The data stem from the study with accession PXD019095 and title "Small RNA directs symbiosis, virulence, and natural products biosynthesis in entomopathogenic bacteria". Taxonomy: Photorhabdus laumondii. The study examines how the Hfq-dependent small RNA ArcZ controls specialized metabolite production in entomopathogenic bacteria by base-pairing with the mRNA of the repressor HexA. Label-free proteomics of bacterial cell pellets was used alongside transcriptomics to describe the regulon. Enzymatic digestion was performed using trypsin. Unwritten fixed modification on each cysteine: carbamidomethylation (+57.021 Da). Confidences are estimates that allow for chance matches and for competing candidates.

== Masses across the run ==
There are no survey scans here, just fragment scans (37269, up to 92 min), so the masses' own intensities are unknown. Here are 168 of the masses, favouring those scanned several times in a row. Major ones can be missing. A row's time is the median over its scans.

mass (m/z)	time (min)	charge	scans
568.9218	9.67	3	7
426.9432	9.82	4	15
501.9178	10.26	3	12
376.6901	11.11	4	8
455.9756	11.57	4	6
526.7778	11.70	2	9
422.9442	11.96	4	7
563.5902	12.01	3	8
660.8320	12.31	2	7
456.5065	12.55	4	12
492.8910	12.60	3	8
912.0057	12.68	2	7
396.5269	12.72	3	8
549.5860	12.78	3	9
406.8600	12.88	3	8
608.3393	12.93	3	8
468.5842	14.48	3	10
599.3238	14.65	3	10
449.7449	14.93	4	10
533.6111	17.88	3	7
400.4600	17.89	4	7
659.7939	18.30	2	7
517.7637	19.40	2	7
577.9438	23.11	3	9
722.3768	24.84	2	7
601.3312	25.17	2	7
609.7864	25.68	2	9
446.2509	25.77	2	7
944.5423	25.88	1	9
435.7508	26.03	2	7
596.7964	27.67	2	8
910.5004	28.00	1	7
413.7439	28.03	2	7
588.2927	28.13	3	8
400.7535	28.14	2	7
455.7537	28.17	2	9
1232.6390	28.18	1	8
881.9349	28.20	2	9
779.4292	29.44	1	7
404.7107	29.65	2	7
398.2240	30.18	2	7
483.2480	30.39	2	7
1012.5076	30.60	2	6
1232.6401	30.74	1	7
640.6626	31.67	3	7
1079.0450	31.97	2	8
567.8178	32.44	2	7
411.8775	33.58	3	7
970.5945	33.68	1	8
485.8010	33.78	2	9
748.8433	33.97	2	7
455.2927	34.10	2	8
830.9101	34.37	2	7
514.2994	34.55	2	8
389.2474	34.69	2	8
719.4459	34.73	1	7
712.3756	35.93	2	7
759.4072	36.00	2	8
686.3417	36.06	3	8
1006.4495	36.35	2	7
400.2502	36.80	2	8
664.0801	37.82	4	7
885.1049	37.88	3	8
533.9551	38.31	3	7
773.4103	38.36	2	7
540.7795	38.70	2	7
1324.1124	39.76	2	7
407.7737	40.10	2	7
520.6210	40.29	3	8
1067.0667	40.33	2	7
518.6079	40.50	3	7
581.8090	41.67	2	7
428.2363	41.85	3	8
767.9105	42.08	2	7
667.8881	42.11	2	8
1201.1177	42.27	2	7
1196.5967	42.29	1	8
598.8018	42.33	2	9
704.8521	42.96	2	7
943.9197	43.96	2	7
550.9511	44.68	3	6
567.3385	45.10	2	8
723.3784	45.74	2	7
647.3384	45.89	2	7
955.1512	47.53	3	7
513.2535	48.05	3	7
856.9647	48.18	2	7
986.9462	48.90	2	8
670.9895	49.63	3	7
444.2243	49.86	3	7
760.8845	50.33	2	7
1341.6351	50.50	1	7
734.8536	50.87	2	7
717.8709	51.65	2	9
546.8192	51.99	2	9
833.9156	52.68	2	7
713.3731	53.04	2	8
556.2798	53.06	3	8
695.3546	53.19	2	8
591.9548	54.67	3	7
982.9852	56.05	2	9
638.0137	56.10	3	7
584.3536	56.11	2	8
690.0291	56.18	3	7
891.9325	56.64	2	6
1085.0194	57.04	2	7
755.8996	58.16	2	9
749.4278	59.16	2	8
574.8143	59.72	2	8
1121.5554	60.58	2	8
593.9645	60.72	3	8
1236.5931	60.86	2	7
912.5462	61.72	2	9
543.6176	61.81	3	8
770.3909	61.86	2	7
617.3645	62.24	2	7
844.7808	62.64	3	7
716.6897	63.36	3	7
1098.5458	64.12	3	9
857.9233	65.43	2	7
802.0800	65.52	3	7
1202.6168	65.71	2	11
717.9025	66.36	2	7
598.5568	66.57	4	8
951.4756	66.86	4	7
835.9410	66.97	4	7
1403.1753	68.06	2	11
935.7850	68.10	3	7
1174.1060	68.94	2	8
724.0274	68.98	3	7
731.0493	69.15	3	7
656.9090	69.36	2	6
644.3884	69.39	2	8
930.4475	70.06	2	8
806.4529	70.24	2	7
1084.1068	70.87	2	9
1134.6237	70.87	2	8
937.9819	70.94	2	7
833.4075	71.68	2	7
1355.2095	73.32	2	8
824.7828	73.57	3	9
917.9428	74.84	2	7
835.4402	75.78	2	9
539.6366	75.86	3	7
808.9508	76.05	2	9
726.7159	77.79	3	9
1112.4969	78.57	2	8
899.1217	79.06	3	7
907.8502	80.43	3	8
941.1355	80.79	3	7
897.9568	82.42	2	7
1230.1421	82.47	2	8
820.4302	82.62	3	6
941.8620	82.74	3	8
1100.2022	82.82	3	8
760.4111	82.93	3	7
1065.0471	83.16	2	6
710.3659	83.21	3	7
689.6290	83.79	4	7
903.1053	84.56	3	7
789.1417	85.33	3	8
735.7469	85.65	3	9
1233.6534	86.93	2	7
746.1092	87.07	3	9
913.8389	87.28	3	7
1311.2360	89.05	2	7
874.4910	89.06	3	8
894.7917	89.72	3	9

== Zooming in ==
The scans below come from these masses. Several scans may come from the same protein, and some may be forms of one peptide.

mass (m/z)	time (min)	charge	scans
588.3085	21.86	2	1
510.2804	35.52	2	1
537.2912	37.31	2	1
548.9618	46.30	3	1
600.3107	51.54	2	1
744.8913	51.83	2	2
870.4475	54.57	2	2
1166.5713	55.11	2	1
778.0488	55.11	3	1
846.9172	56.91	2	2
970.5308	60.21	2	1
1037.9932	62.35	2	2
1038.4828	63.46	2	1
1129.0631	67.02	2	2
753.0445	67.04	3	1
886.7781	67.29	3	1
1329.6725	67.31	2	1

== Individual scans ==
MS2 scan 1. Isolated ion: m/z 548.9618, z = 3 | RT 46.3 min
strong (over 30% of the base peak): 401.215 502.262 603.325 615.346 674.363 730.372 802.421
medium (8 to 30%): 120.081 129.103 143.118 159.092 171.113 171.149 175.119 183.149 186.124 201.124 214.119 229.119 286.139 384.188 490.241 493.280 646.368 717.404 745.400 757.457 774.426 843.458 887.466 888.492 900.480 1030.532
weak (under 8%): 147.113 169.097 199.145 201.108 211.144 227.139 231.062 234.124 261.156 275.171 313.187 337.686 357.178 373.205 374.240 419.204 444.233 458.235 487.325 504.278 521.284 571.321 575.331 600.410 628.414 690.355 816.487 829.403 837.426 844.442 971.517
Fragment ions: 175.119 [y1+ +R]; 401.215 [y3+ +PE]; 201.108 [y3++]; 502.262 [y4+ +T]; 615.346 [y5+ +I]; 730.372 [y6+ +D]; 843.458 [y7+ +I]; 900.480 [y8+ +G]; 971.517 [y9+ +A]; 419.204 [b3+ +RFD]; 490.241 [b4+ +A]; 603.325 [b5+ +L]; 674.363 [b6+ +A]; 337.686 [b6++]; 745.400 [b7+ +A]; 373.205 [b7++]; 802.421 [b8+ +G]; 1030.532 [b10+ +ID]; 384.188 [y3-NH3+]; 357.178 [y6-NH3++]; 575.331 [a5+]; 646.368 [a6+]; 717.404 [a7+]; 774.426 [a8+]; 143.118 [internal GI-CO]; 171.113 [internal GI]; 201.124 [internal ID-CO]; 229.119 [internal ID]; 286.139 [internal GID]; 120.081 [immonium F]
Candidate peptides:
#1 RFDALAAGIDITPER | confident, 99%
Probably co-isolated: NVVVSAGTTSEILLNK (3+, m/z 548.98): 147.113 [y1+]; 214.119 [b2+]; 261.156 [y2+]; 313.187 [b3+]; 374.240 [y3+]; 487.325 [y4+]; 600.410 [y5+]; 816.487 [y7+]

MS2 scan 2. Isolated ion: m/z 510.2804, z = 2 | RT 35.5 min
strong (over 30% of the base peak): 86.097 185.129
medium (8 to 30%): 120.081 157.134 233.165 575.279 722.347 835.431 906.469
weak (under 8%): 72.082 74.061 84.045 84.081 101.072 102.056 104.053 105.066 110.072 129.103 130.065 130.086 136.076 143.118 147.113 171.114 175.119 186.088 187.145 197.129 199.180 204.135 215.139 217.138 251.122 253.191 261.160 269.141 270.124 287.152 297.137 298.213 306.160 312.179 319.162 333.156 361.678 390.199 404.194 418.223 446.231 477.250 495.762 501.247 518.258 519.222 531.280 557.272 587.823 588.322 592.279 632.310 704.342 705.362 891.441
Fragment ions: 147.113 [y1+ +K]; 204.135 [y2+ +G]; 319.162 [y3+ +D]; 390.199 [y4+ +A]; 518.258 [y5+ +Q]; 575.279 [y6+ +G]; 722.347 [y7+ +F]; 361.678 [y7++]; 835.431 [y8+ +L]; 418.223 [y8++]; 906.469 [y9+ +A]; 185.129 [b2+ +IA]; 298.213 [b3+ +L]; 129.103 [y1-H2O+]; 130.086 [y1-NH3+]; 251.122 [y5-NH3++]; 557.272 [y6-H2O+]; 704.342 [y7-H2O+]; 157.134 [a2+]; 186.088 [internal GQ]; 233.165 [internal LF-CO]; 261.160 [internal LF]; 333.156 [internal FGQ]; 404.194 [internal FGQA]; 84.045 [immonium Q-NH3]; 84.081 [immonium K-NH3]; 86.097 [immonium L/I]; 101.072 [immonium Q]; 120.081 [immonium F]
Candidate peptides:
#1 IALFGQADGK | confident, 99%

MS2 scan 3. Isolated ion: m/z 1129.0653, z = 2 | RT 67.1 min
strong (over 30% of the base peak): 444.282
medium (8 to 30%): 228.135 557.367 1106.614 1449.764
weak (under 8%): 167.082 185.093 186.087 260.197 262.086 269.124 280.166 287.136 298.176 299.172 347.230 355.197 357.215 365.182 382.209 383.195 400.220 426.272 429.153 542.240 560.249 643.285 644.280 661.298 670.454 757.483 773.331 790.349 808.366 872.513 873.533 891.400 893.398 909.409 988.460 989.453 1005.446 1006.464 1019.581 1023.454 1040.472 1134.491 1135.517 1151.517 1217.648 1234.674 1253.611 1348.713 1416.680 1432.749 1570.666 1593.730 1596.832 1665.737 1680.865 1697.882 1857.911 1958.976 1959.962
Fragment ions: 260.197 [y2+ +LK]; 347.230 [y3+ +S]; 444.282 [y4+ +P]; 557.367 [y5+ +I]; 670.454 [y6+ +L]; 757.483 [y7+ +S]; 872.513 [y8+ +D]; 1019.581 [y9+ +F]; 1106.614 [y10+ +S]; 1234.674 [y11+ +Q]; 1348.713 [y12+ +N]; 1449.764 [y13+ +T]; 1596.832 [y14+ +F]; 1697.882 [y15+ +T]; 1857.911 [y16+ +C]; 228.135 [b2+ +IN]; 299.172 [b3+ +A]; 400.220 [b4+ +T]; 560.249 [b5+ +C]; 661.298 [b6+ +T]; 808.366 [b7+ +F]; 909.409 [b8+ +T]; 1023.454 [b9+ +N]; 1151.517 [b10+ +Q]; 426.272 [y4-H2O+]; 1217.648 [y11-NH3+]; 1680.865 [y15-NH3+]; 382.209 [b4-H2O+]; 383.195 [b4-NH3+]; 542.240 [b5-H2O+]; 643.285 [b6-H2O+]; 790.349 [b7-H2O+]; 891.400 [b8-H2O+]; 1005.446 [b9-H2O+]; 1134.491 [b10-NH3+]; 167.082 [internal PS-H2O]; 185.093 [internal PS]; 186.087 [internal NA]; 262.086 [internal TC]; 269.124 [internal NAT-H2O]; 280.166 [internal IPS-H2O]; 287.136 [internal NAT]; 298.176 [internal IPS]; 644.280 [b6-H2O+ isotope]; 1006.464 [b9-H2O+ isotope]
Candidate peptides:
#1 INATCTFTNQSFDSLIPSLK | confident, 99%

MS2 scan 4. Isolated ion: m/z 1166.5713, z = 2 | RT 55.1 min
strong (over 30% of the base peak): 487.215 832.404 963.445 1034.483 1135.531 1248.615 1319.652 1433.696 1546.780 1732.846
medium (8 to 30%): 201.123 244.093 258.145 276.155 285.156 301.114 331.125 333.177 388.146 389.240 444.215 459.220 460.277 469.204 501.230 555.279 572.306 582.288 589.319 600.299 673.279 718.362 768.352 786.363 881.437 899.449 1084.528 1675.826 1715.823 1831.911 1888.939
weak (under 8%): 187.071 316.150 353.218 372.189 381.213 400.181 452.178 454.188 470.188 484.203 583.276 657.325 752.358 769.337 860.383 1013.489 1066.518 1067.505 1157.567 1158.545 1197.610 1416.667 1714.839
Fragment ions: 276.155 [y2+ +EK]; 389.240 [y3+ +I]; 460.277 [y4+ +A]; 589.319 [y5+ +E]; 718.362 [y6+ +E]; 832.404 [y7+ +N]; 963.445 [y8+ +M]; 1034.483 [y9+ +A]; 1135.531 [y10+ +T]; 1248.615 [y11+ +L]; 1319.652 [y12+ +A]; 1433.696 [y13+ +N]; 1546.780 [y14+ +I]; 1675.826 [y15+ +E]; 1732.846 [y16+ +G]; 1831.911 [y17+ +V]; 1888.939 [y18+ +G]; 1066.518 [y20++ +DQ]; 201.123 [b2+ +IS]; 316.150 [b3+ +D]; 501.230 [b5+ +QG]; 600.299 [b6+ +V]; 657.325 [b7+ +G]; 786.363 [b8+ +E]; 899.449 [b9+ +I]; 1013.489 [b10+ +N]; 1084.528 [b11+ +A]; 1197.610 [b12+ +L]; 258.145 [y2-H2O+]; 1416.667 [y13-NH3+]; 1714.839 [y16-H2O+]; 1715.823 [y16-NH3+]; 484.203 [b5-NH3+]; 582.288 [b6-H2O+]; 583.276 [b6-NH3+]; 768.352 [b8-H2O+]; 769.337 [b8-NH3+]; 881.437 [b9-H2O+]; 1067.505 [b11-NH3+]; 572.306 [a6+]; 1157.567 [p-H2O++]; 187.071 [internal GE]; 244.093 [internal DQ]; 285.156 [internal QGV]; 301.114 [internal DQG]; 331.125 [internal SDQ]; 388.146 [internal SDQG]; 400.181 [internal DQGV]
Candidate peptides:
#1 ISDQGVGEINALTAMNEEAIEK | confident, 99%

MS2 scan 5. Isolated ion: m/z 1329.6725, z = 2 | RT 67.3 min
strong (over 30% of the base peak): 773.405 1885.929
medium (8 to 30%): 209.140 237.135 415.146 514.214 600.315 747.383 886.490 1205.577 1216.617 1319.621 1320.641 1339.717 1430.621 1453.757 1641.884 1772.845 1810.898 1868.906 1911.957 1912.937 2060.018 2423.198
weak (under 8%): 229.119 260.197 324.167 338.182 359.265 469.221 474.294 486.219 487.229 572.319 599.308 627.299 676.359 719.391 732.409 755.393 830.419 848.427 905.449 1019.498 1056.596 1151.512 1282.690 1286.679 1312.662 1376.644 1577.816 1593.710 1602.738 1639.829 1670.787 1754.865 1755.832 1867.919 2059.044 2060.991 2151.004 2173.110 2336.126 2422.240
Fragment ions: 260.197 [y2+ +LK]; 359.265 [y3+ +V]; 474.294 [y4+ +D]; 676.359 [y6+ +SD]; 773.405 [y7+ +P]; 886.490 [y8+ +I]; 1056.596 [y10+ +GL]; 1282.690 [y12+ +PE]; 1339.717 [y13+ +G]; 1453.757 [y14+ +N]; 1639.829 [y15+ +W]; 1810.898 [y17+ +GN]; 1911.957 [y18+ +T]; 237.135 [b2+ +HV]; 324.167 [b3+ +S]; 487.229 [b4+ +Y]; 600.315 [b5+ +L]; 747.383 [b6+ +F]; 848.427 [b7+ +T]; 905.449 [b8+ +G]; 1019.498 [b9+ +N]; 1205.577 [b10+ +W]; 1319.621 [b11+ +N]; 1376.644 [b12+ +G]; 1602.738 [b14+ +PE]; 1772.845 [b16+ +GL]; 1885.929 [b17+ +I]; 755.393 [y7-H2O+]; 469.221 [b4-H2O+]; 830.419 [b7-H2O+]; 1755.832 [b16-NH3+]; 1867.919 [b17-H2O+]; 1868.906 [b17-NH3+]; 209.140 [a2+]; 572.319 [a5+]; 719.391 [a6+]; 415.146 [internal PSDD]; 514.214 [internal PSDDV]; 627.299 [internal PSDDVL]; 1320.641 [b11+ isotope]; 1912.937 [y18+ isotope]
Candidate peptides:
#1 HVSYLFTGNWNGPEGLIPSDDVLK | probable, 90%

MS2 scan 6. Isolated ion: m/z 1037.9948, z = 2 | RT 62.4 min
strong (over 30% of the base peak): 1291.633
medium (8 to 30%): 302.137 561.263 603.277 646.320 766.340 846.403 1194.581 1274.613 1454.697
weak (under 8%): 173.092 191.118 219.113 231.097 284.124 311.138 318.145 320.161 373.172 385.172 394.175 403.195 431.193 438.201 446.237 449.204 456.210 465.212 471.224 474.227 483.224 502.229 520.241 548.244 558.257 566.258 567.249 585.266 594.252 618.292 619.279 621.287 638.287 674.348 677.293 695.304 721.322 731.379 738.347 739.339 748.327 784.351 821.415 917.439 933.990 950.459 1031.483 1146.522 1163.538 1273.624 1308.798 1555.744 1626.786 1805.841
Fragment ions: 446.237 [y4+]; 561.263 [y5+ +D]; 674.348 [y6+ +I]; 821.415 [y7+ +F]; 950.459 [y8+ +E]; 1194.581 [y10+ +PF]; 1291.633 [y11+ +P]; 646.320 [y11++]; 1454.697 [y12+ +Y]; 1555.744 [y13+ +T]; 1626.786 [y14+ +A]; 219.113 [b2+ +FA]; 320.161 [b3+ +T]; 449.204 [b4+ +E]; 520.241 [b5+ +A]; 621.287 [b6+ +T]; 784.351 [b7+ +Y]; 1273.624 [y11-H2O+]; 1274.613 [y11-NH3+]; 431.193 [b4-H2O+]; 502.229 [b5-H2O+]; 603.277 [b6-H2O+]; 766.340 [b7-H2O+]; 191.118 [a2+]; 173.092 [internal AT]; 231.097 [internal TE]; 284.124 [internal ATE-H2O]; 302.137 [internal ATE]; 373.172 [internal ATEA]; 471.224 [internal PPFE]; 618.292 [internal PPFEF]; 731.379 [internal PPFEFI]
Candidate peptides:
#1 FATEATYPPFEFIDANNK | confident, 99%

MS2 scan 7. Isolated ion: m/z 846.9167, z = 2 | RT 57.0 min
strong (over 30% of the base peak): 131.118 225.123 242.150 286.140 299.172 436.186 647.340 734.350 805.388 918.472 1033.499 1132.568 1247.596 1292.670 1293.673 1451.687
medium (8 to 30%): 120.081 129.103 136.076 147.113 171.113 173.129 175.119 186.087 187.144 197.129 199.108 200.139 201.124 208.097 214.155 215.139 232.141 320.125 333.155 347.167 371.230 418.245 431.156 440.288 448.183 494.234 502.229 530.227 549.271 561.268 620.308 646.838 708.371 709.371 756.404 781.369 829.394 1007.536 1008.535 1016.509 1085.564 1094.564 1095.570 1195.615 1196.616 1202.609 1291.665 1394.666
Fragment ions: 147.113 [y1+ +K]; 436.186 [y3+ +CE]; 549.271 [y4+ +I]; 620.308 [y5+ +A]; 734.350 [y6+ +N]; 805.388 [y7+ +A]; 918.472 [y8+ +L]; 1033.499 [y9+ +D]; 1132.568 [y10+ +V]; 1247.596 [y11+ +D]; 1394.666 [y12+ +F]; 1451.687 [y13+ +G]; 242.150 [b2+ +IQ]; 299.172 [b3+ +G]; 561.268 [b5+ +FD]; 129.103 [y1-H2O+]; 781.369 [y14-H2O++]; 225.123 [b2-NH3+]; 214.155 [a2+]; 186.087 [internal QG]; 320.125 [internal GFD]; 333.155 [internal QGF]; 448.183 [internal QGFD]; 120.081 [immonium F]
Candidate peptides:
#1 IQGFDVDLANAICEK | confident, 99%
Probably co-isolated: LGDLPTSGQITLFDGR (2+, m/z 845.44): 171.113 [b2+]; 175.119 [y1+]; 232.141 [y2+]; 286.140 [b3+]; 347.167 [y3+]; 494.234 [y4+]; 708.371 [y6+]; 1291.665 [y12+]

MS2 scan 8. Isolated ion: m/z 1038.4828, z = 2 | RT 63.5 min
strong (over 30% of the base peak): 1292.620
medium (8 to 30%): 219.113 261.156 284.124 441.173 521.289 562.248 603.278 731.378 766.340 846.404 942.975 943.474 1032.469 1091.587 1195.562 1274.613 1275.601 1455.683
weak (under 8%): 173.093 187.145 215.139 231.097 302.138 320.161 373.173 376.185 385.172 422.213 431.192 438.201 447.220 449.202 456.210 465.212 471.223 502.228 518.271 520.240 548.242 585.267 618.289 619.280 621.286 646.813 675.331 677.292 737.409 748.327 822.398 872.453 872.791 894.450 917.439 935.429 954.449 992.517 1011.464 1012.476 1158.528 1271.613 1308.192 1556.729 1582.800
Against scan 6, the neutral mass is about 0.98 Da heavier. The peaks in common include scan 6's b2+, b3+, b4+, b5+ and b6+. Moved by the same mass: that scan's y4+ to 447.220, y5+ to 562.248, y6+ to 675.331, y7+ to 822.398, y10+ to 1195.562.
Fragment ions: 261.156 [y2+ +NK]; 376.185 [y3+ +N[+0.9840]]; 447.220 [y4+ +A]; 562.248 [y5+ +D]; 675.331 [y6+ +I]; 822.398 [y7+ +F]; 1195.562 [y10+ +PFE]; 1292.620 [y11+ +P]; 646.813 [y11++]; 1455.683 [y12+ +Y]; 1556.729 [y13+ +T]; 219.113 [b2+ +FA]; 320.161 [b3+ +T]; 449.202 [b4+ +E]; 520.240 [b5+ +A]; 621.286 [b6+ +T]; 1274.613 [y11-H2O+]; 1275.601 [y11-NH3+]; 431.192 [b4-H2O+]; 502.228 [b5-H2O+]; 603.278 [b6-H2O+]; 766.340 [b7-H2O+]; 173.093 [internal AT]; 231.097 [internal TE]; 284.124 [internal ATE-H2O]; 302.138 [internal ATE]; 373.173 [internal ATEA]; 471.223 [internal PPFE]; 618.289 [internal PPFEF]; 731.378 [internal PPFEFI]
Candidate peptides:
#1 FATEATYPPFEFIDAN[+0.9840]NK | probable, 85%
#2 FATEATYPPFEFIDANN[+0.9840]K | unlikely, 15%

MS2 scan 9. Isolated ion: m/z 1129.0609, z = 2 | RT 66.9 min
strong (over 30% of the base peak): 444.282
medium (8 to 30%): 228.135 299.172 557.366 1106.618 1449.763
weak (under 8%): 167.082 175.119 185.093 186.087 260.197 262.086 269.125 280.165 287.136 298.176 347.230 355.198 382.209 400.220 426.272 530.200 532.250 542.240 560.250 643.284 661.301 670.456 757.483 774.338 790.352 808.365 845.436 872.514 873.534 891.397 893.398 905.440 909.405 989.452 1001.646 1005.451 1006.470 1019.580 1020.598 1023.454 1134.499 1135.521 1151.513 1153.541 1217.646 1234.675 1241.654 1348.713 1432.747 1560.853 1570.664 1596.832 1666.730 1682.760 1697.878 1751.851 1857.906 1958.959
The same precursor as scan 3 and at about the same time. Recurring here: that scan's y9+, y10+, y11+, y12+, y13+, y14+, y15+ and y16+.
Fragment ions: 260.197 [y2+ +LK]; 347.230 [y3+ +S]; 444.282 [y4+ +P]; 557.366 [y5+ +I]; 670.456 [y6+ +L]; 757.483 [y7+ +S]; 872.514 [y8+ +D]; 1019.580 [y9+ +F]; 1106.618 [y10+ +S]; 1234.675 [y11+ +Q]; 1348.713 [y12+ +N]; 1449.763 [y13+ +T]; 1596.832 [y14+ +F]; 1697.878 [y15+ +T]; 1857.906 [y16+ +C]; 1958.959 [y17+ +T]; 228.135 [b2+ +IN]; 299.172 [b3+ +A]; 400.220 [b4+ +T]; 560.250 [b5+ +C]; 661.301 [b6+ +T]; 808.365 [b7+ +F]; 1023.454 [b9+ +TN]; 1151.513 [b10+ +Q]; 426.272 [y4-H2O+]; 1217.646 [y11-NH3+]; 1432.747 [y13-NH3+]; 382.209 [b4-H2O+]; 542.240 [b5-H2O+]; 643.284 [b6-H2O+]; 790.352 [b7-H2O+]; 891.397 [b8-H2O+]; 1005.451 [b9-H2O+]; 1134.499 [b10-NH3+]; 1570.664 [b14-NH3+]; 1682.760 [b15-H2O+]; 532.250 [a5+]; 167.082 [internal PS-H2O]; 185.093 [internal PS]; 186.087 [internal NA]; 262.086 [internal TC]; 269.125 [internal NAT-H2O]; 280.165 [internal IPS-H2O]; 287.136 [internal NAT]; 298.176 [internal IPS]; 1020.598 [y9+ isotope]; 1135.521 [b10-NH3+ isotope]
Candidate peptides:
#1 INATCTFTNQSFDSLIPSLK | confident, 99%

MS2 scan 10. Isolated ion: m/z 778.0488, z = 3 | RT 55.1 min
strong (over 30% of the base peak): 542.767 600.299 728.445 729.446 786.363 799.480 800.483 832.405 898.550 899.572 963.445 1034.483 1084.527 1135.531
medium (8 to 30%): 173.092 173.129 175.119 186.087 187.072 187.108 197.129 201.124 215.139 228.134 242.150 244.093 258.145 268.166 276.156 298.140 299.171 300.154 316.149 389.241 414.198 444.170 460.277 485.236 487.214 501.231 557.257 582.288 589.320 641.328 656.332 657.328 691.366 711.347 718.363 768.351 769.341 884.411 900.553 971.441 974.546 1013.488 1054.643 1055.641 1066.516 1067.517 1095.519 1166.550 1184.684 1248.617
The same neutral mass as scan 4, in a different charge state and at about the same time. Shared peaks include scan 4's y5+, y6+, y7+, y8+, y9+, y10+, y11+ and y20++.
Fragment ions: 276.156 [y2+ +EK]; 389.241 [y3+ +I]; 460.277 [y4+ +A]; 589.320 [y5+ +E]; 718.363 [y6+ +E]; 832.405 [y7+ +N]; 963.445 [y8+ +M]; 1034.483 [y9+ +A]; 1135.531 [y10+ +T]; 1248.617 [y11+ +L]; 1066.516 [y20++]; 711.347 [y20+++]; 201.124 [b2+ +IS]; 316.149 [b3+ +D]; 501.231 [b5+ +QG]; 600.299 [b6+ +V]; 786.363 [b8+ +GE]; 1013.488 [b10+ +IN]; 1084.527 [b11+ +A]; 258.145 [y2-H2O+]; 298.140 [b3-H2O+]; 582.288 [b6-H2O+]; 768.351 [b8-H2O+]; 769.341 [b8-NH3+]; 173.129 [a2+]; 173.092 [internal TA]; 186.087 [internal QG]; 187.072 [internal GE]; 197.129 [internal LT-H2O]; 215.139 [internal LT]; 228.134 [internal IN]; 244.093 [internal DQ]; 299.171 [internal INA]; 300.154 [internal GEI]; 414.198 [internal GEIN]; 444.170 [internal NEEA]
Candidate peptides:
#1 ISDQGVGEINALTAMNEEAIEK | confident, 99%
Probably co-isolated: AAVEEGVVAGGGVALVR (2+, m/z 777.44): 175.119 [y1+]; 242.150 [b3+]; 557.257 [b6+]; 656.332 [b7+]; 728.445 [y8+]; 799.480 [y9+]; 898.550 [y10+]; 1054.643 [y12+]

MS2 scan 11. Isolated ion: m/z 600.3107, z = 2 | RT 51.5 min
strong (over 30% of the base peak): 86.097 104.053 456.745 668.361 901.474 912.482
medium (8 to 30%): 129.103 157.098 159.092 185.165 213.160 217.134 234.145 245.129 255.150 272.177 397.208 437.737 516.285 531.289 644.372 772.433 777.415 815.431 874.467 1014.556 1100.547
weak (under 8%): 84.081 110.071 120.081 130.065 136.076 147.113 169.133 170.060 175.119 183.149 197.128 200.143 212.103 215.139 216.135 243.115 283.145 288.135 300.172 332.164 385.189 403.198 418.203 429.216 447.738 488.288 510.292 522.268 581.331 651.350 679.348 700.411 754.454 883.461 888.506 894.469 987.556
Fragment ions: 147.113 [y1+ +K]; 234.145 [y2+ +S]; 397.208 [y3+ +Y]; 510.292 [y4+ +L]; 581.331 [y5+ +A]; 668.361 [y6+ +S]; 815.431 [y7+ +F]; 912.482 [y8+ +P]; 456.745 [y8++]; 522.268 [y9++ +M]; 1100.547 [y10+ +G]; 157.098 [b2+ +VG]; 288.135 [b3+ +M]; 385.189 [b4+ +P]; 216.135 [y2-H2O+]; 894.469 [y8-H2O+]; 447.738 [y8-H2O++]; 129.103 [a2+]; 217.134 [internal PF-CO]; 245.129 [internal PF]; 332.164 [internal PFS]; 403.198 [internal PFSA]; 516.285 [internal PFSAL]; 679.348 [internal PFSALY]; 84.081 [immonium K-NH3]; 86.097 [immonium L/I]; 104.053 [immonium M]; 120.081 [immonium F]; 136.076 [immonium Y]
Candidate peptides:
#1 VGMPFSALYSK | confident, 99%

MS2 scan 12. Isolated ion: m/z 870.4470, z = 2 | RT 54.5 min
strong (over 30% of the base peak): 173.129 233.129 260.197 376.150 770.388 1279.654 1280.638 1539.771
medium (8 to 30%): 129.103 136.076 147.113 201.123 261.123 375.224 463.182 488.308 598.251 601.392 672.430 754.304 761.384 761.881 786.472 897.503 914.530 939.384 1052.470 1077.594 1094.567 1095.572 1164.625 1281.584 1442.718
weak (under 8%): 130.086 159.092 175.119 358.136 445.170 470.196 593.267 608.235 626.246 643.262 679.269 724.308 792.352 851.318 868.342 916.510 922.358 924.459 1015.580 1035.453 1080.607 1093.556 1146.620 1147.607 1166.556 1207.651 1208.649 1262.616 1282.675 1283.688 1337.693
Fragment ions: 147.113 [y1+ +K]; 260.197 [y2+ +L]; 375.224 [y3+ +D]; 488.308 [y4+ +L]; 601.392 [y5+ +I]; 672.430 [y6+ +A]; 786.472 [y7+ +N]; 914.530 [y8+ +Q]; 1077.594 [y9+ +Y]; 1164.625 [y10+ +S]; 1279.654 [y11+ +D]; 1442.718 [y12+ +Y]; 1539.771 [y13+ +P]; 770.388 [y13++]; 201.123 [b2+ +TV]; 129.103 [y1-H2O+]; 130.086 [y1-NH3+]; 897.503 [y8-NH3+]; 1146.620 [y10-H2O+]; 1147.607 [y10-NH3+]; 1262.616 [y11-NH3+]; 761.384 [y13-H2O++]; 761.881 [y13-NH3++]; 173.129 [a2+]; 233.129 [internal PY-CO]; 261.123 [internal PY]; 376.150 [internal PYD]; 463.182 [internal PYDS]; 626.246 [internal PYDSY]; 754.304 [internal PYDSYQ]; 136.076 [immonium Y]; 1280.638 [y11+ isotope]
Candidate peptides:
#1 TVPYDSYQNAILDLK | confident, 99%

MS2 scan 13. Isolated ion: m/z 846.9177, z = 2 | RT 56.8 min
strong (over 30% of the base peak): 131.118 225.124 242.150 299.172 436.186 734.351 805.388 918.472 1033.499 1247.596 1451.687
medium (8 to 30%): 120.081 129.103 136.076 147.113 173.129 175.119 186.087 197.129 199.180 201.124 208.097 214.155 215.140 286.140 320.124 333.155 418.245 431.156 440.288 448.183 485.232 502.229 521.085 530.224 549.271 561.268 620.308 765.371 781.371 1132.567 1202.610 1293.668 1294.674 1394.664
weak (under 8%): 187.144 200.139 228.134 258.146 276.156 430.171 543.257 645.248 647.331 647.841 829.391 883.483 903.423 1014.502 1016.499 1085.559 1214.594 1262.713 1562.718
The same precursor as scan 7 and at about the same time. Shared peaks include scan 7's y6+, y7+, y8+, y9+, y10+, y11+, y12+ and y13+.
Fragment ions: 147.113 [y1+ +K]; 276.156 [y2+ +E]; 436.186 [y3+ +C]; 549.271 [y4+ +I]; 620.308 [y5+ +A]; 734.351 [y6+ +N]; 805.388 [y7+ +A]; 918.472 [y8+ +L]; 1033.499 [y9+ +D]; 1132.567 [y10+ +V]; 1247.596 [y11+ +D]; 1394.664 [y12+ +F]; 1451.687 [y13+ +G]; 242.150 [b2+ +IQ]; 299.172 [b3+ +G]; 561.268 [b5+ +FD]; 129.103 [y1-H2O+]; 258.146 [y2-H2O+]; 1562.718 [y14-NH3+]; 781.371 [y14-H2O++]; 225.124 [b2-NH3+]; 543.257 [b5-H2O+]; 214.155 [a2+]; 186.087 [internal QG]; 320.124 [internal GFD]; 333.155 [internal QGF]; 448.183 [internal QGFD]; 120.081 [immonium F]
Candidate peptides:
#1 IQGFDVDLANAICEK | confident, 99%

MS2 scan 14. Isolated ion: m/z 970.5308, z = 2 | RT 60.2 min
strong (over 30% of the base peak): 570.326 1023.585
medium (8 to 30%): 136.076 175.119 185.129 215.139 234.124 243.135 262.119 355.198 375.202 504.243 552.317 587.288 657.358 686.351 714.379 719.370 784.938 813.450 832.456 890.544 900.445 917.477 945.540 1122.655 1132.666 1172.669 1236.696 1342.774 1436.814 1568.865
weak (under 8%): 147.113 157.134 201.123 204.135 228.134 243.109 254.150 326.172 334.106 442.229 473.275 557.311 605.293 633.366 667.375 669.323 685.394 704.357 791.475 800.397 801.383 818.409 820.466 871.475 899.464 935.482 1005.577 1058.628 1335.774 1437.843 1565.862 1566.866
Fragment ions: 147.113 [y1+ +K]; 204.135 [y2+ +G]; 473.275 [y5+ +PAT]; 570.326 [y6+ +P]; 657.358 [y7+ +S]; 714.379 [y8+ +G]; 813.450 [y9+ +V]; 1023.585 [y11+ +PI]; 1122.655 [y12+ +V]; 1236.696 [y13+ +N]; 1335.774 [y14+ +V]; 1436.814 [y15+ +T]; 1565.862 [y16+ +E]; 262.119 [b2+ +NF]; 375.202 [b3+ +L]; 504.243 [b4+ +E]; 605.293 [b5+ +T]; 704.357 [b6+ +V]; 818.409 [b7+ +N]; 917.477 [b8+ +V]; 552.317 [y6-H2O+]; 1005.577 [y11-H2O+]; 587.288 [b5-H2O+]; 686.351 [b6-H2O+]; 800.397 [b7-H2O+]; 801.383 [b7-NH3+]; 899.464 [b8-H2O+]; 900.445 [b8-NH3+]; 234.124 [a2+]; 201.123 [internal TV]; 215.139 [internal LE-CO]; 243.135 [internal LE]; 1566.866 [y16+ isotope]
Candidate peptides:
#1 NFLETVNVPIVGSPPATGK | confident, 99%
Probably co-isolated: ALSTPEGLNIIITNETVR (2+, m/z 971.04): 175.119 [y1+]; 185.129 [b2+]; 719.370 [y6+]; 832.456 [y7+]; 945.540 [y8+]; 1058.628 [y9+]; 1172.669 [y10+]; 1342.774 [y12+]; 1568.865 [y14+]

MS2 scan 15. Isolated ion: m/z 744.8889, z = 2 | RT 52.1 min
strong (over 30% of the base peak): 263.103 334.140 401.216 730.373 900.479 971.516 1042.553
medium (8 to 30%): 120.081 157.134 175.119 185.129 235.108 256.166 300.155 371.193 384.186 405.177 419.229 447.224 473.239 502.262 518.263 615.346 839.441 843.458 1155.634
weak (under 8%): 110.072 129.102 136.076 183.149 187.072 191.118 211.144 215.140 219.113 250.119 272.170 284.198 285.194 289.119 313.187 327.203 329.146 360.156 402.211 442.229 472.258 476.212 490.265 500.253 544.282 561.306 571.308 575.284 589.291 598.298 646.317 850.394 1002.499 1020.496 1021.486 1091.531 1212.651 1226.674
Compared with scan 1, the neutral mass is about 156.10 Da lighter. The peaks in common include that scan's y1+, y3+, y4+, y5+, y6+, y7+, y8+ and y9+. Moved by the same mass: that scan's b3+ to 263.103 (b2+ here), b4+ to 334.140 (b3+ here), b5+ to 447.224 (b4+ here), b6+ to 518.263 (b5+ here), b8+ to 646.317 (b7+ here).
Fragment ions: 175.119 [y1+ +R]; 401.216 [y3+ +PE]; 502.262 [y4+ +T]; 615.346 [y5+ +I]; 730.373 [y6+ +D]; 843.458 [y7+ +I]; 900.479 [y8+ +G]; 971.516 [y9+ +A]; 1042.553 [y10+ +A]; 1155.634 [y11+ +L]; 1226.674 [y12+ +A]; 263.103 [b2+ +FD]; 334.140 [b3+ +A]; 447.224 [b4+ +L]; 518.263 [b5+ +A]; 646.317 [b7+ +AG]; 384.186 [y3-NH3+]; 442.229 [y8-NH3++]; 500.253 [b5-H2O+]; 235.108 [a2+]; 419.229 [a4+]; 490.265 [a5+]; 157.134 [internal AL-CO]; 185.129 [internal AL]; 187.072 [internal DA]; 215.140 [internal IT]; 256.166 [internal ALA]; 300.155 [internal DAL]; 313.187 [internal LAAG]; 327.203 [internal ALAA]; 371.193 [internal DALA]; 120.081 [immonium F]
Candidate peptides:
#1 FDALAAGIDITPER | confident, 99%

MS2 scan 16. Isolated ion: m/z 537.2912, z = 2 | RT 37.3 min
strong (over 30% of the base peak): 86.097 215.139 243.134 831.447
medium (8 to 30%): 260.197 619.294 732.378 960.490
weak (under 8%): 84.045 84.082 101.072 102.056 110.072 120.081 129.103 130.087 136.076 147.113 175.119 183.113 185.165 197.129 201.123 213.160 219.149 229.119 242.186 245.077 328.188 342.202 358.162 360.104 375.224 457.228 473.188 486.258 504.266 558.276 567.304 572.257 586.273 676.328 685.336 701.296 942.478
Fragment ions: 147.113 [y1+ +K]; 260.197 [y2+ +I]; 375.224 [y3+ +D]; 504.266 [y4+ +E]; 619.294 [y5+ +D]; 732.378 [y6+ +L]; 831.447 [y7+ +V]; 960.490 [y8+ +E]; 243.134 [b2+ +IE]; 342.202 [b3+ +V]; 129.103 [y1-H2O+]; 130.087 [y1-NH3+]; 242.186 [y2-H2O+]; 486.258 [y4-H2O+]; 942.478 [y8-H2O+]; 215.139 [a2+]; 185.165 [internal VL-CO]; 201.123 [internal EV-CO]; 213.160 [internal VL]; 229.119 [internal EV]; 245.077 [internal DE]; 328.188 [internal VLD]; 358.162 [internal LDE]; 360.104 [internal DED]; 457.228 [internal EVLD]; 473.188 [internal LDED]; 84.045 [immonium E-H2O]; 84.082 [immonium K-NH3]; 86.097 [immonium L/I]; 102.056 [immonium E]
Candidate peptides:
#1 IEVLDEDIK | confident, 99%

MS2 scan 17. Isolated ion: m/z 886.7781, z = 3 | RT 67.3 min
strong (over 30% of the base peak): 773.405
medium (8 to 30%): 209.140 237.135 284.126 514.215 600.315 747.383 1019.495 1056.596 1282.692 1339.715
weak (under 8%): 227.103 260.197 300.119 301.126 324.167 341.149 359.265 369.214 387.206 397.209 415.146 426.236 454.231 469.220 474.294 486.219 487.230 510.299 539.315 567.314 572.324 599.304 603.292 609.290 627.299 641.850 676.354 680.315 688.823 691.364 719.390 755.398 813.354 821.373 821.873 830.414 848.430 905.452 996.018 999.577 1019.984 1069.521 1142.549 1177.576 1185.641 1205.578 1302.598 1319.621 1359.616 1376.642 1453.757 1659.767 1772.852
The same neutral mass as scan 5, in a different charge state and at about the same time. Shared peaks include scan 5's y3+, y4+, y6+, y7+, y10+, y12+, y13+ and y14+.
Fragment ions: 260.197 [y2+ +LK]; 359.265 [y3+ +V]; 474.294 [y4+ +D]; 676.354 [y6+ +SD]; 773.405 [y7+ +P]; 387.206 [y7++]; 999.577 [y9+ +LI]; 1056.596 [y10+ +G]; 1185.641 [y11+ +E]; 1282.692 [y12+ +P]; 641.850 [y12++]; 1339.715 [y13+ +G]; 1453.757 [y14+ +N]; 237.135 [b2+ +HV]; 324.167 [b3+ +S]; 487.230 [b4+ +Y]; 600.315 [b5+ +L]; 747.383 [b6+ +F]; 848.430 [b7+ +T]; 905.452 [b8+ +G]; 1019.495 [b9+ +N]; 1205.578 [b10+ +W]; 603.292 [b10++]; 1319.621 [b11+ +N]; 1376.642 [b12+ +G]; 688.823 [b12++]; 1659.767 [b15+ +PEG]; 1772.852 [b16+ +L]; 755.398 [y7-H2O+]; 469.220 [b4-H2O+]; 1302.598 [b11-NH3+]; 1359.616 [b12-NH3+]; 680.315 [b12-NH3++]; 821.373 [b15-H2O++]; 821.873 [b15-NH3++]; 209.140 [a2+]; 572.324 [a5+]; 719.390 [a6+]; 1177.576 [a10+]; 227.103 [internal PE]; 284.126 [internal GPE]; 300.119 [internal PSD]; 301.126 [internal NW]; 341.149 [internal GPEG]; 397.209 [internal PEGL]; 415.146 [internal PSDD]; 510.299 [internal PEGLI]; 514.215 [internal PSDDV]; 627.299 [internal PSDDVL]
Candidate peptides:
#1 HVSYLFTGNWNGPEGLIPSDDVLK | confident, 99%

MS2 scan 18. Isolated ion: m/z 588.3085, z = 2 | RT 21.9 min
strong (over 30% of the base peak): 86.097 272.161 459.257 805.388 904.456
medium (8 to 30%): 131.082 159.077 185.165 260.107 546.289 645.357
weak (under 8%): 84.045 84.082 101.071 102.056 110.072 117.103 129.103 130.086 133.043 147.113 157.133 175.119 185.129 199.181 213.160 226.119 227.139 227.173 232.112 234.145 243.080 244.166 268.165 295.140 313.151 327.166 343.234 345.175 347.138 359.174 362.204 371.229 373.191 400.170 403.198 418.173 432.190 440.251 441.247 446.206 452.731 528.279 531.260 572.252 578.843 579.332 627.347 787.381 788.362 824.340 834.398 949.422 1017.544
Fragment ions: 147.113 [y1+ +K]; 234.145 [y2+ +S]; 362.204 [y3+ +Q]; 459.257 [y4+ +P]; 546.289 [y5+ +S]; 645.357 [y6+ +V]; 805.388 [y7+ +C]; 403.198 [y7++]; 904.456 [y8+ +V]; 452.731 [y8++]; 1017.544 [y9+ +I]; 159.077 [b2+ +SA]; 272.161 [b3+ +I]; 371.229 [b4+ +V]; 531.260 [b5+ +C]; 129.103 [y1-H2O+]; 130.086 [y1-NH3+]; 345.175 [y3-NH3+]; 441.247 [y4-H2O+]; 528.279 [y5-H2O+]; 627.347 [y6-H2O+]; 787.381 [y7-H2O+]; 788.362 [y7-NH3+]; 131.082 [a2+]; 244.166 [a3+]; 343.234 [a4+]; 157.133 [internal AI-CO]; 185.129 [internal AI]; 185.165 [internal IV-CO]; 213.160 [internal IV]; 226.119 [internal PQ]; 232.112 [internal VC-CO]; 260.107 [internal VC]; 295.140 [internal SPQ-H2O]; 313.151 [internal SPQ]; 347.138 [internal CVS]; 359.174 [internal VCV]; 373.191 [internal IVC]; 446.206 [internal VCVS]; 84.045 [immonium Q-NH3]; 84.082 [immonium K-NH3]; 86.097 [immonium L/I]; 101.071 [immonium Q]; 133.043 [immonium C(cam)]
Candidate peptides:
#1 SAIVCVSPQSK | confident, 99%

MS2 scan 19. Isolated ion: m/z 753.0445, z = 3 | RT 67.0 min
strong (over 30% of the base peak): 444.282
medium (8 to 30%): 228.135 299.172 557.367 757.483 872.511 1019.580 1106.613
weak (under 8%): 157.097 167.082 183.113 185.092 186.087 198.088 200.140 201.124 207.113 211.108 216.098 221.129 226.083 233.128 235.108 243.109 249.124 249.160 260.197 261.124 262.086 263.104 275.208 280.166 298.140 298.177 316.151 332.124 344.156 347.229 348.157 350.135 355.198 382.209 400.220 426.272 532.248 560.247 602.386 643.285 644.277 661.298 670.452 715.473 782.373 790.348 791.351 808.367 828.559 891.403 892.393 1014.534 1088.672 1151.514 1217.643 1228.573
The same neutral mass as scan 3, at another charge and at about the same time. Recurring here: scan 3's y3+, y4+, y5+, y6+, y7+, y8+, y9+ and y10+.
Fragment ions: 260.197 [y2+ +LK]; 347.229 [y3+ +S]; 444.282 [y4+ +P]; 557.367 [y5+ +I]; 670.452 [y6+ +L]; 757.483 [y7+ +S]; 872.511 [y8+ +D]; 1019.580 [y9+ +F]; 1106.613 [y10+ +S]; 228.135 [b2+ +IN]; 299.172 [b3+ +A]; 400.220 [b4+ +T]; 560.247 [b5+ +C]; 661.298 [b6+ +T]; 808.367 [b7+ +F]; 1151.514 [b10+ +TNQ]; 426.272 [y4-H2O+]; 1217.643 [y11-NH3+]; 211.108 [b2-NH3+]; 382.209 [b4-H2O+]; 643.285 [b6-H2O+]; 644.277 [b6-NH3+]; 891.403 [b8-H2O+]; 892.393 [b8-NH3+]; 200.140 [a2+]; 532.248 [a5+]; 157.097 [internal PS-CO]; 167.082 [internal PS-H2O]; 183.113 [internal SL-H2O]; 185.092 [internal PS]; 186.087 [internal NA]; 198.088 [internal TN-H2O]; 201.124 [internal SL]; 207.113 [internal SF-CO]; 216.098 [internal TN]; 221.129 [internal TF-CO]; 235.108 [internal SF]; 243.109 [internal NQ]; 249.124 [internal TF]; 262.086 [internal TC]; 263.104 [internal FD]; 280.166 [internal IPS-H2O]; 298.140 [internal DSL-H2O]; 298.177 [internal IPS]; 316.151 [internal DSL]; 332.124 [internal SFD-H2O]; 344.156 [internal TNQ]; 350.135 [internal SFD]
Candidate peptides:
#1 INATCTFTNQSFDSLIPSLK | confident, 99%

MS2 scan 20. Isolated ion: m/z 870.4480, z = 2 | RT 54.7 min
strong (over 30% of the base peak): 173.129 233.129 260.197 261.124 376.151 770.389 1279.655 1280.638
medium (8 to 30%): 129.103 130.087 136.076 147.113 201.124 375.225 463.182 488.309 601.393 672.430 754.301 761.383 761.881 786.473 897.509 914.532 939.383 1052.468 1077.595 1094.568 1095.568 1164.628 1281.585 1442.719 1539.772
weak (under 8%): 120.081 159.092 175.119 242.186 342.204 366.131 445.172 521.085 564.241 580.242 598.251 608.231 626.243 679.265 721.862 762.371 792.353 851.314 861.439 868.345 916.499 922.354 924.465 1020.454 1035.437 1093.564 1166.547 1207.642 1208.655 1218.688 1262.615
The same precursor as scan 12 and at about the same time. Shared peaks include scan 12's y7+, y8+, y9+, y10+, y11+, y12+, y13+ and y13++.
Fragment ions: 147.113 [y1+ +K]; 260.197 [y2+ +L]; 375.225 [y3+ +D]; 488.309 [y4+ +L]; 601.393 [y5+ +I]; 672.430 [y6+ +A]; 786.473 [y7+ +N]; 914.532 [y8+ +Q]; 1077.595 [y9+ +Y]; 1164.628 [y10+ +S]; 1279.655 [y11+ +D]; 1442.719 [y12+ +Y]; 721.862 [y12++]; 1539.772 [y13+ +P]; 770.389 [y13++]; 201.124 [b2+ +TV]; 129.103 [y1-H2O+]; 130.087 [y1-NH3+]; 242.186 [y2-H2O+]; 897.509 [y8-NH3+]; 761.383 [y13-H2O++]; 761.881 [y13-NH3++]; 173.129 [a2+]; 861.439 [p-H2O++]; 233.129 [internal PY-CO]; 261.124 [internal PY]; 342.204 [internal ILD]; 366.131 [internal YDS]; 376.151 [internal PYD]; 463.182 [internal PYDS]; 626.243 [internal PYDSY]; 754.301 [internal PYDSYQ]; 136.076 [immonium Y]; 762.371 [y13-NH3++ isotope]; 1280.638 [y11+ isotope]
Candidate peptides:
#1 TVPYDSYQNAILDLK | confident, 99%

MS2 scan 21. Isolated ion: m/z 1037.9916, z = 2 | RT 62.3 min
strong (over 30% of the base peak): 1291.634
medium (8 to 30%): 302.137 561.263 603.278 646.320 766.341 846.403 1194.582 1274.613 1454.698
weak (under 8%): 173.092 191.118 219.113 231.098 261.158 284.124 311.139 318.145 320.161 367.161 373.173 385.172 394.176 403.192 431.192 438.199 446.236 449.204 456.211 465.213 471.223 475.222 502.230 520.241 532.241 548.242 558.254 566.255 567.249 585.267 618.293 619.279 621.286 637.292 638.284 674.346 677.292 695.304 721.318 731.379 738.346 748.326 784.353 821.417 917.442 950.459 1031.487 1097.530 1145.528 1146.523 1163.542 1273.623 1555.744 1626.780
Same precursor as scan 6 and at about the same time. The peaks in common include scan 6's y7+, y8+, y10+, y11+, y11++, y12+, y13+ and y14+.
Fragment ions: 261.158 [y2+ +NK]; 446.236 [y4+ +AN]; 561.263 [y5+ +D]; 674.346 [y6+ +I]; 821.417 [y7+ +F]; 950.459 [y8+ +E]; 1097.530 [y9+ +F]; 1194.582 [y10+ +P]; 1291.634 [y11+ +P]; 646.320 [y11++]; 1454.698 [y12+ +Y]; 1555.744 [y13+ +T]; 1626.780 [y14+ +A]; 219.113 [b2+ +FA]; 320.161 [b3+ +T]; 449.204 [b4+ +E]; 520.241 [b5+ +A]; 621.286 [b6+ +T]; 784.353 [b7+ +Y]; 1273.623 [y11-H2O+]; 1274.613 [y11-NH3+]; 431.192 [b4-H2O+]; 502.230 [b5-H2O+]; 603.278 [b6-H2O+]; 766.341 [b7-H2O+]; 191.118 [a2+]; 173.092 [internal AT]; 231.098 [internal TE]; 284.124 [internal ATE-H2O]; 302.137 [internal ATE]; 373.173 [internal ATEA]; 471.223 [internal PPFE]; 618.293 [internal PPFEF]; 731.379 [internal PPFEFI]
Candidate peptides:
#1 FATEATYPPFEFIDANNK | confident, 99%

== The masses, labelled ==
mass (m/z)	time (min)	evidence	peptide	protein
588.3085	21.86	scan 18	SAIVCVSPQSK	RpoE-regulated lipoprotein (A0A6L9JGC6)
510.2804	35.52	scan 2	IALFGQADGK	RpoE-regulated lipoprotein (A0A6L9JGC6)
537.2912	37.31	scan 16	IEVLDEDIK	RpoE-regulated lipoprotein (A0A6L9JGC6)
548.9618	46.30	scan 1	RFDALAAGIDITPER	Arginine ABC transporter substrate-binding protein (A0A6L9JF75)
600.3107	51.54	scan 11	VGMPFSALYSK	RpoE-regulated lipoprotein (A0A6L9JGC6)
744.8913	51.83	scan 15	FDALAAGIDITPER	Arginine ABC transporter substrate-binding protein (A0A6L9JF75)
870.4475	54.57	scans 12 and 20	TVPYDSYQNAILDLK	Arginine ABC transporter substrate-binding protein (A0A6L9JF75)
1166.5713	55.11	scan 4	ISDQGVGEINALTAMNEEAIEK	RpoE-regulated lipoprotein (A0A6L9JGC6)
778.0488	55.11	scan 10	ISDQGVGEINALTAMNEEAIEK	RpoE-regulated lipoprotein (A0A6L9JGC6)
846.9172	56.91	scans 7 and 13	IQGFDVDLANAICEK	Arginine ABC transporter substrate-binding protein (A0A6L9JF75)
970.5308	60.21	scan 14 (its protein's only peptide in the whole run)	NFLETVNVPIVGSPPATGK	Flagellar protein FlhE (A0A6L9JHV4) (rests on one peptide)
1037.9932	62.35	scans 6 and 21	FATEATYPPFEFIDANNK	Arginine ABC transporter substrate-binding protein (A0A6L9JF75)
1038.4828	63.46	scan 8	FATEATYPPFEFIDAN[+0.9840]NK (site uncertain)	Arginine ABC transporter substrate-binding protein (A0A6L9JF75)
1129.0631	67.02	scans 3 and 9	INATCTFTNQSFDSLIPSLK	Arginine ABC transporter substrate-binding protein (A0A6L9JF75)
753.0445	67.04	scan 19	INATCTFTNQSFDSLIPSLK	Arginine ABC transporter substrate-binding protein (A0A6L9JF75)
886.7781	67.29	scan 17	HVSYLFTGNWNGPEGLIPSDDVLK	RpoE-regulated lipoprotein (A0A6L9JGC6)
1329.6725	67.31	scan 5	HVSYLFTGNWNGPEGLIPSDDVLK	RpoE-regulated lipoprotein (A0A6L9JGC6)

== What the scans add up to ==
- Scans 1, 3, 6, 7, 8, 9, 12, 13, 15, 19, 20 and 21: 6 peptides of Arginine ABC transporter substrate-binding protein (GPY51_00465, A0A6L9JF75). These scans cover residues 27-79, 82-96 and 152-166 of its 244 residues.
- Scans 2, 4, 5, 10, 11, 16, 17 and 18: 6 peptides of RpoE-regulated lipoprotein (GPY51_03030, A0A6L9JGC6). These scans cover residues 50-71, 104-113, 117-125, 132-142 and 157-191 of its 202 residues.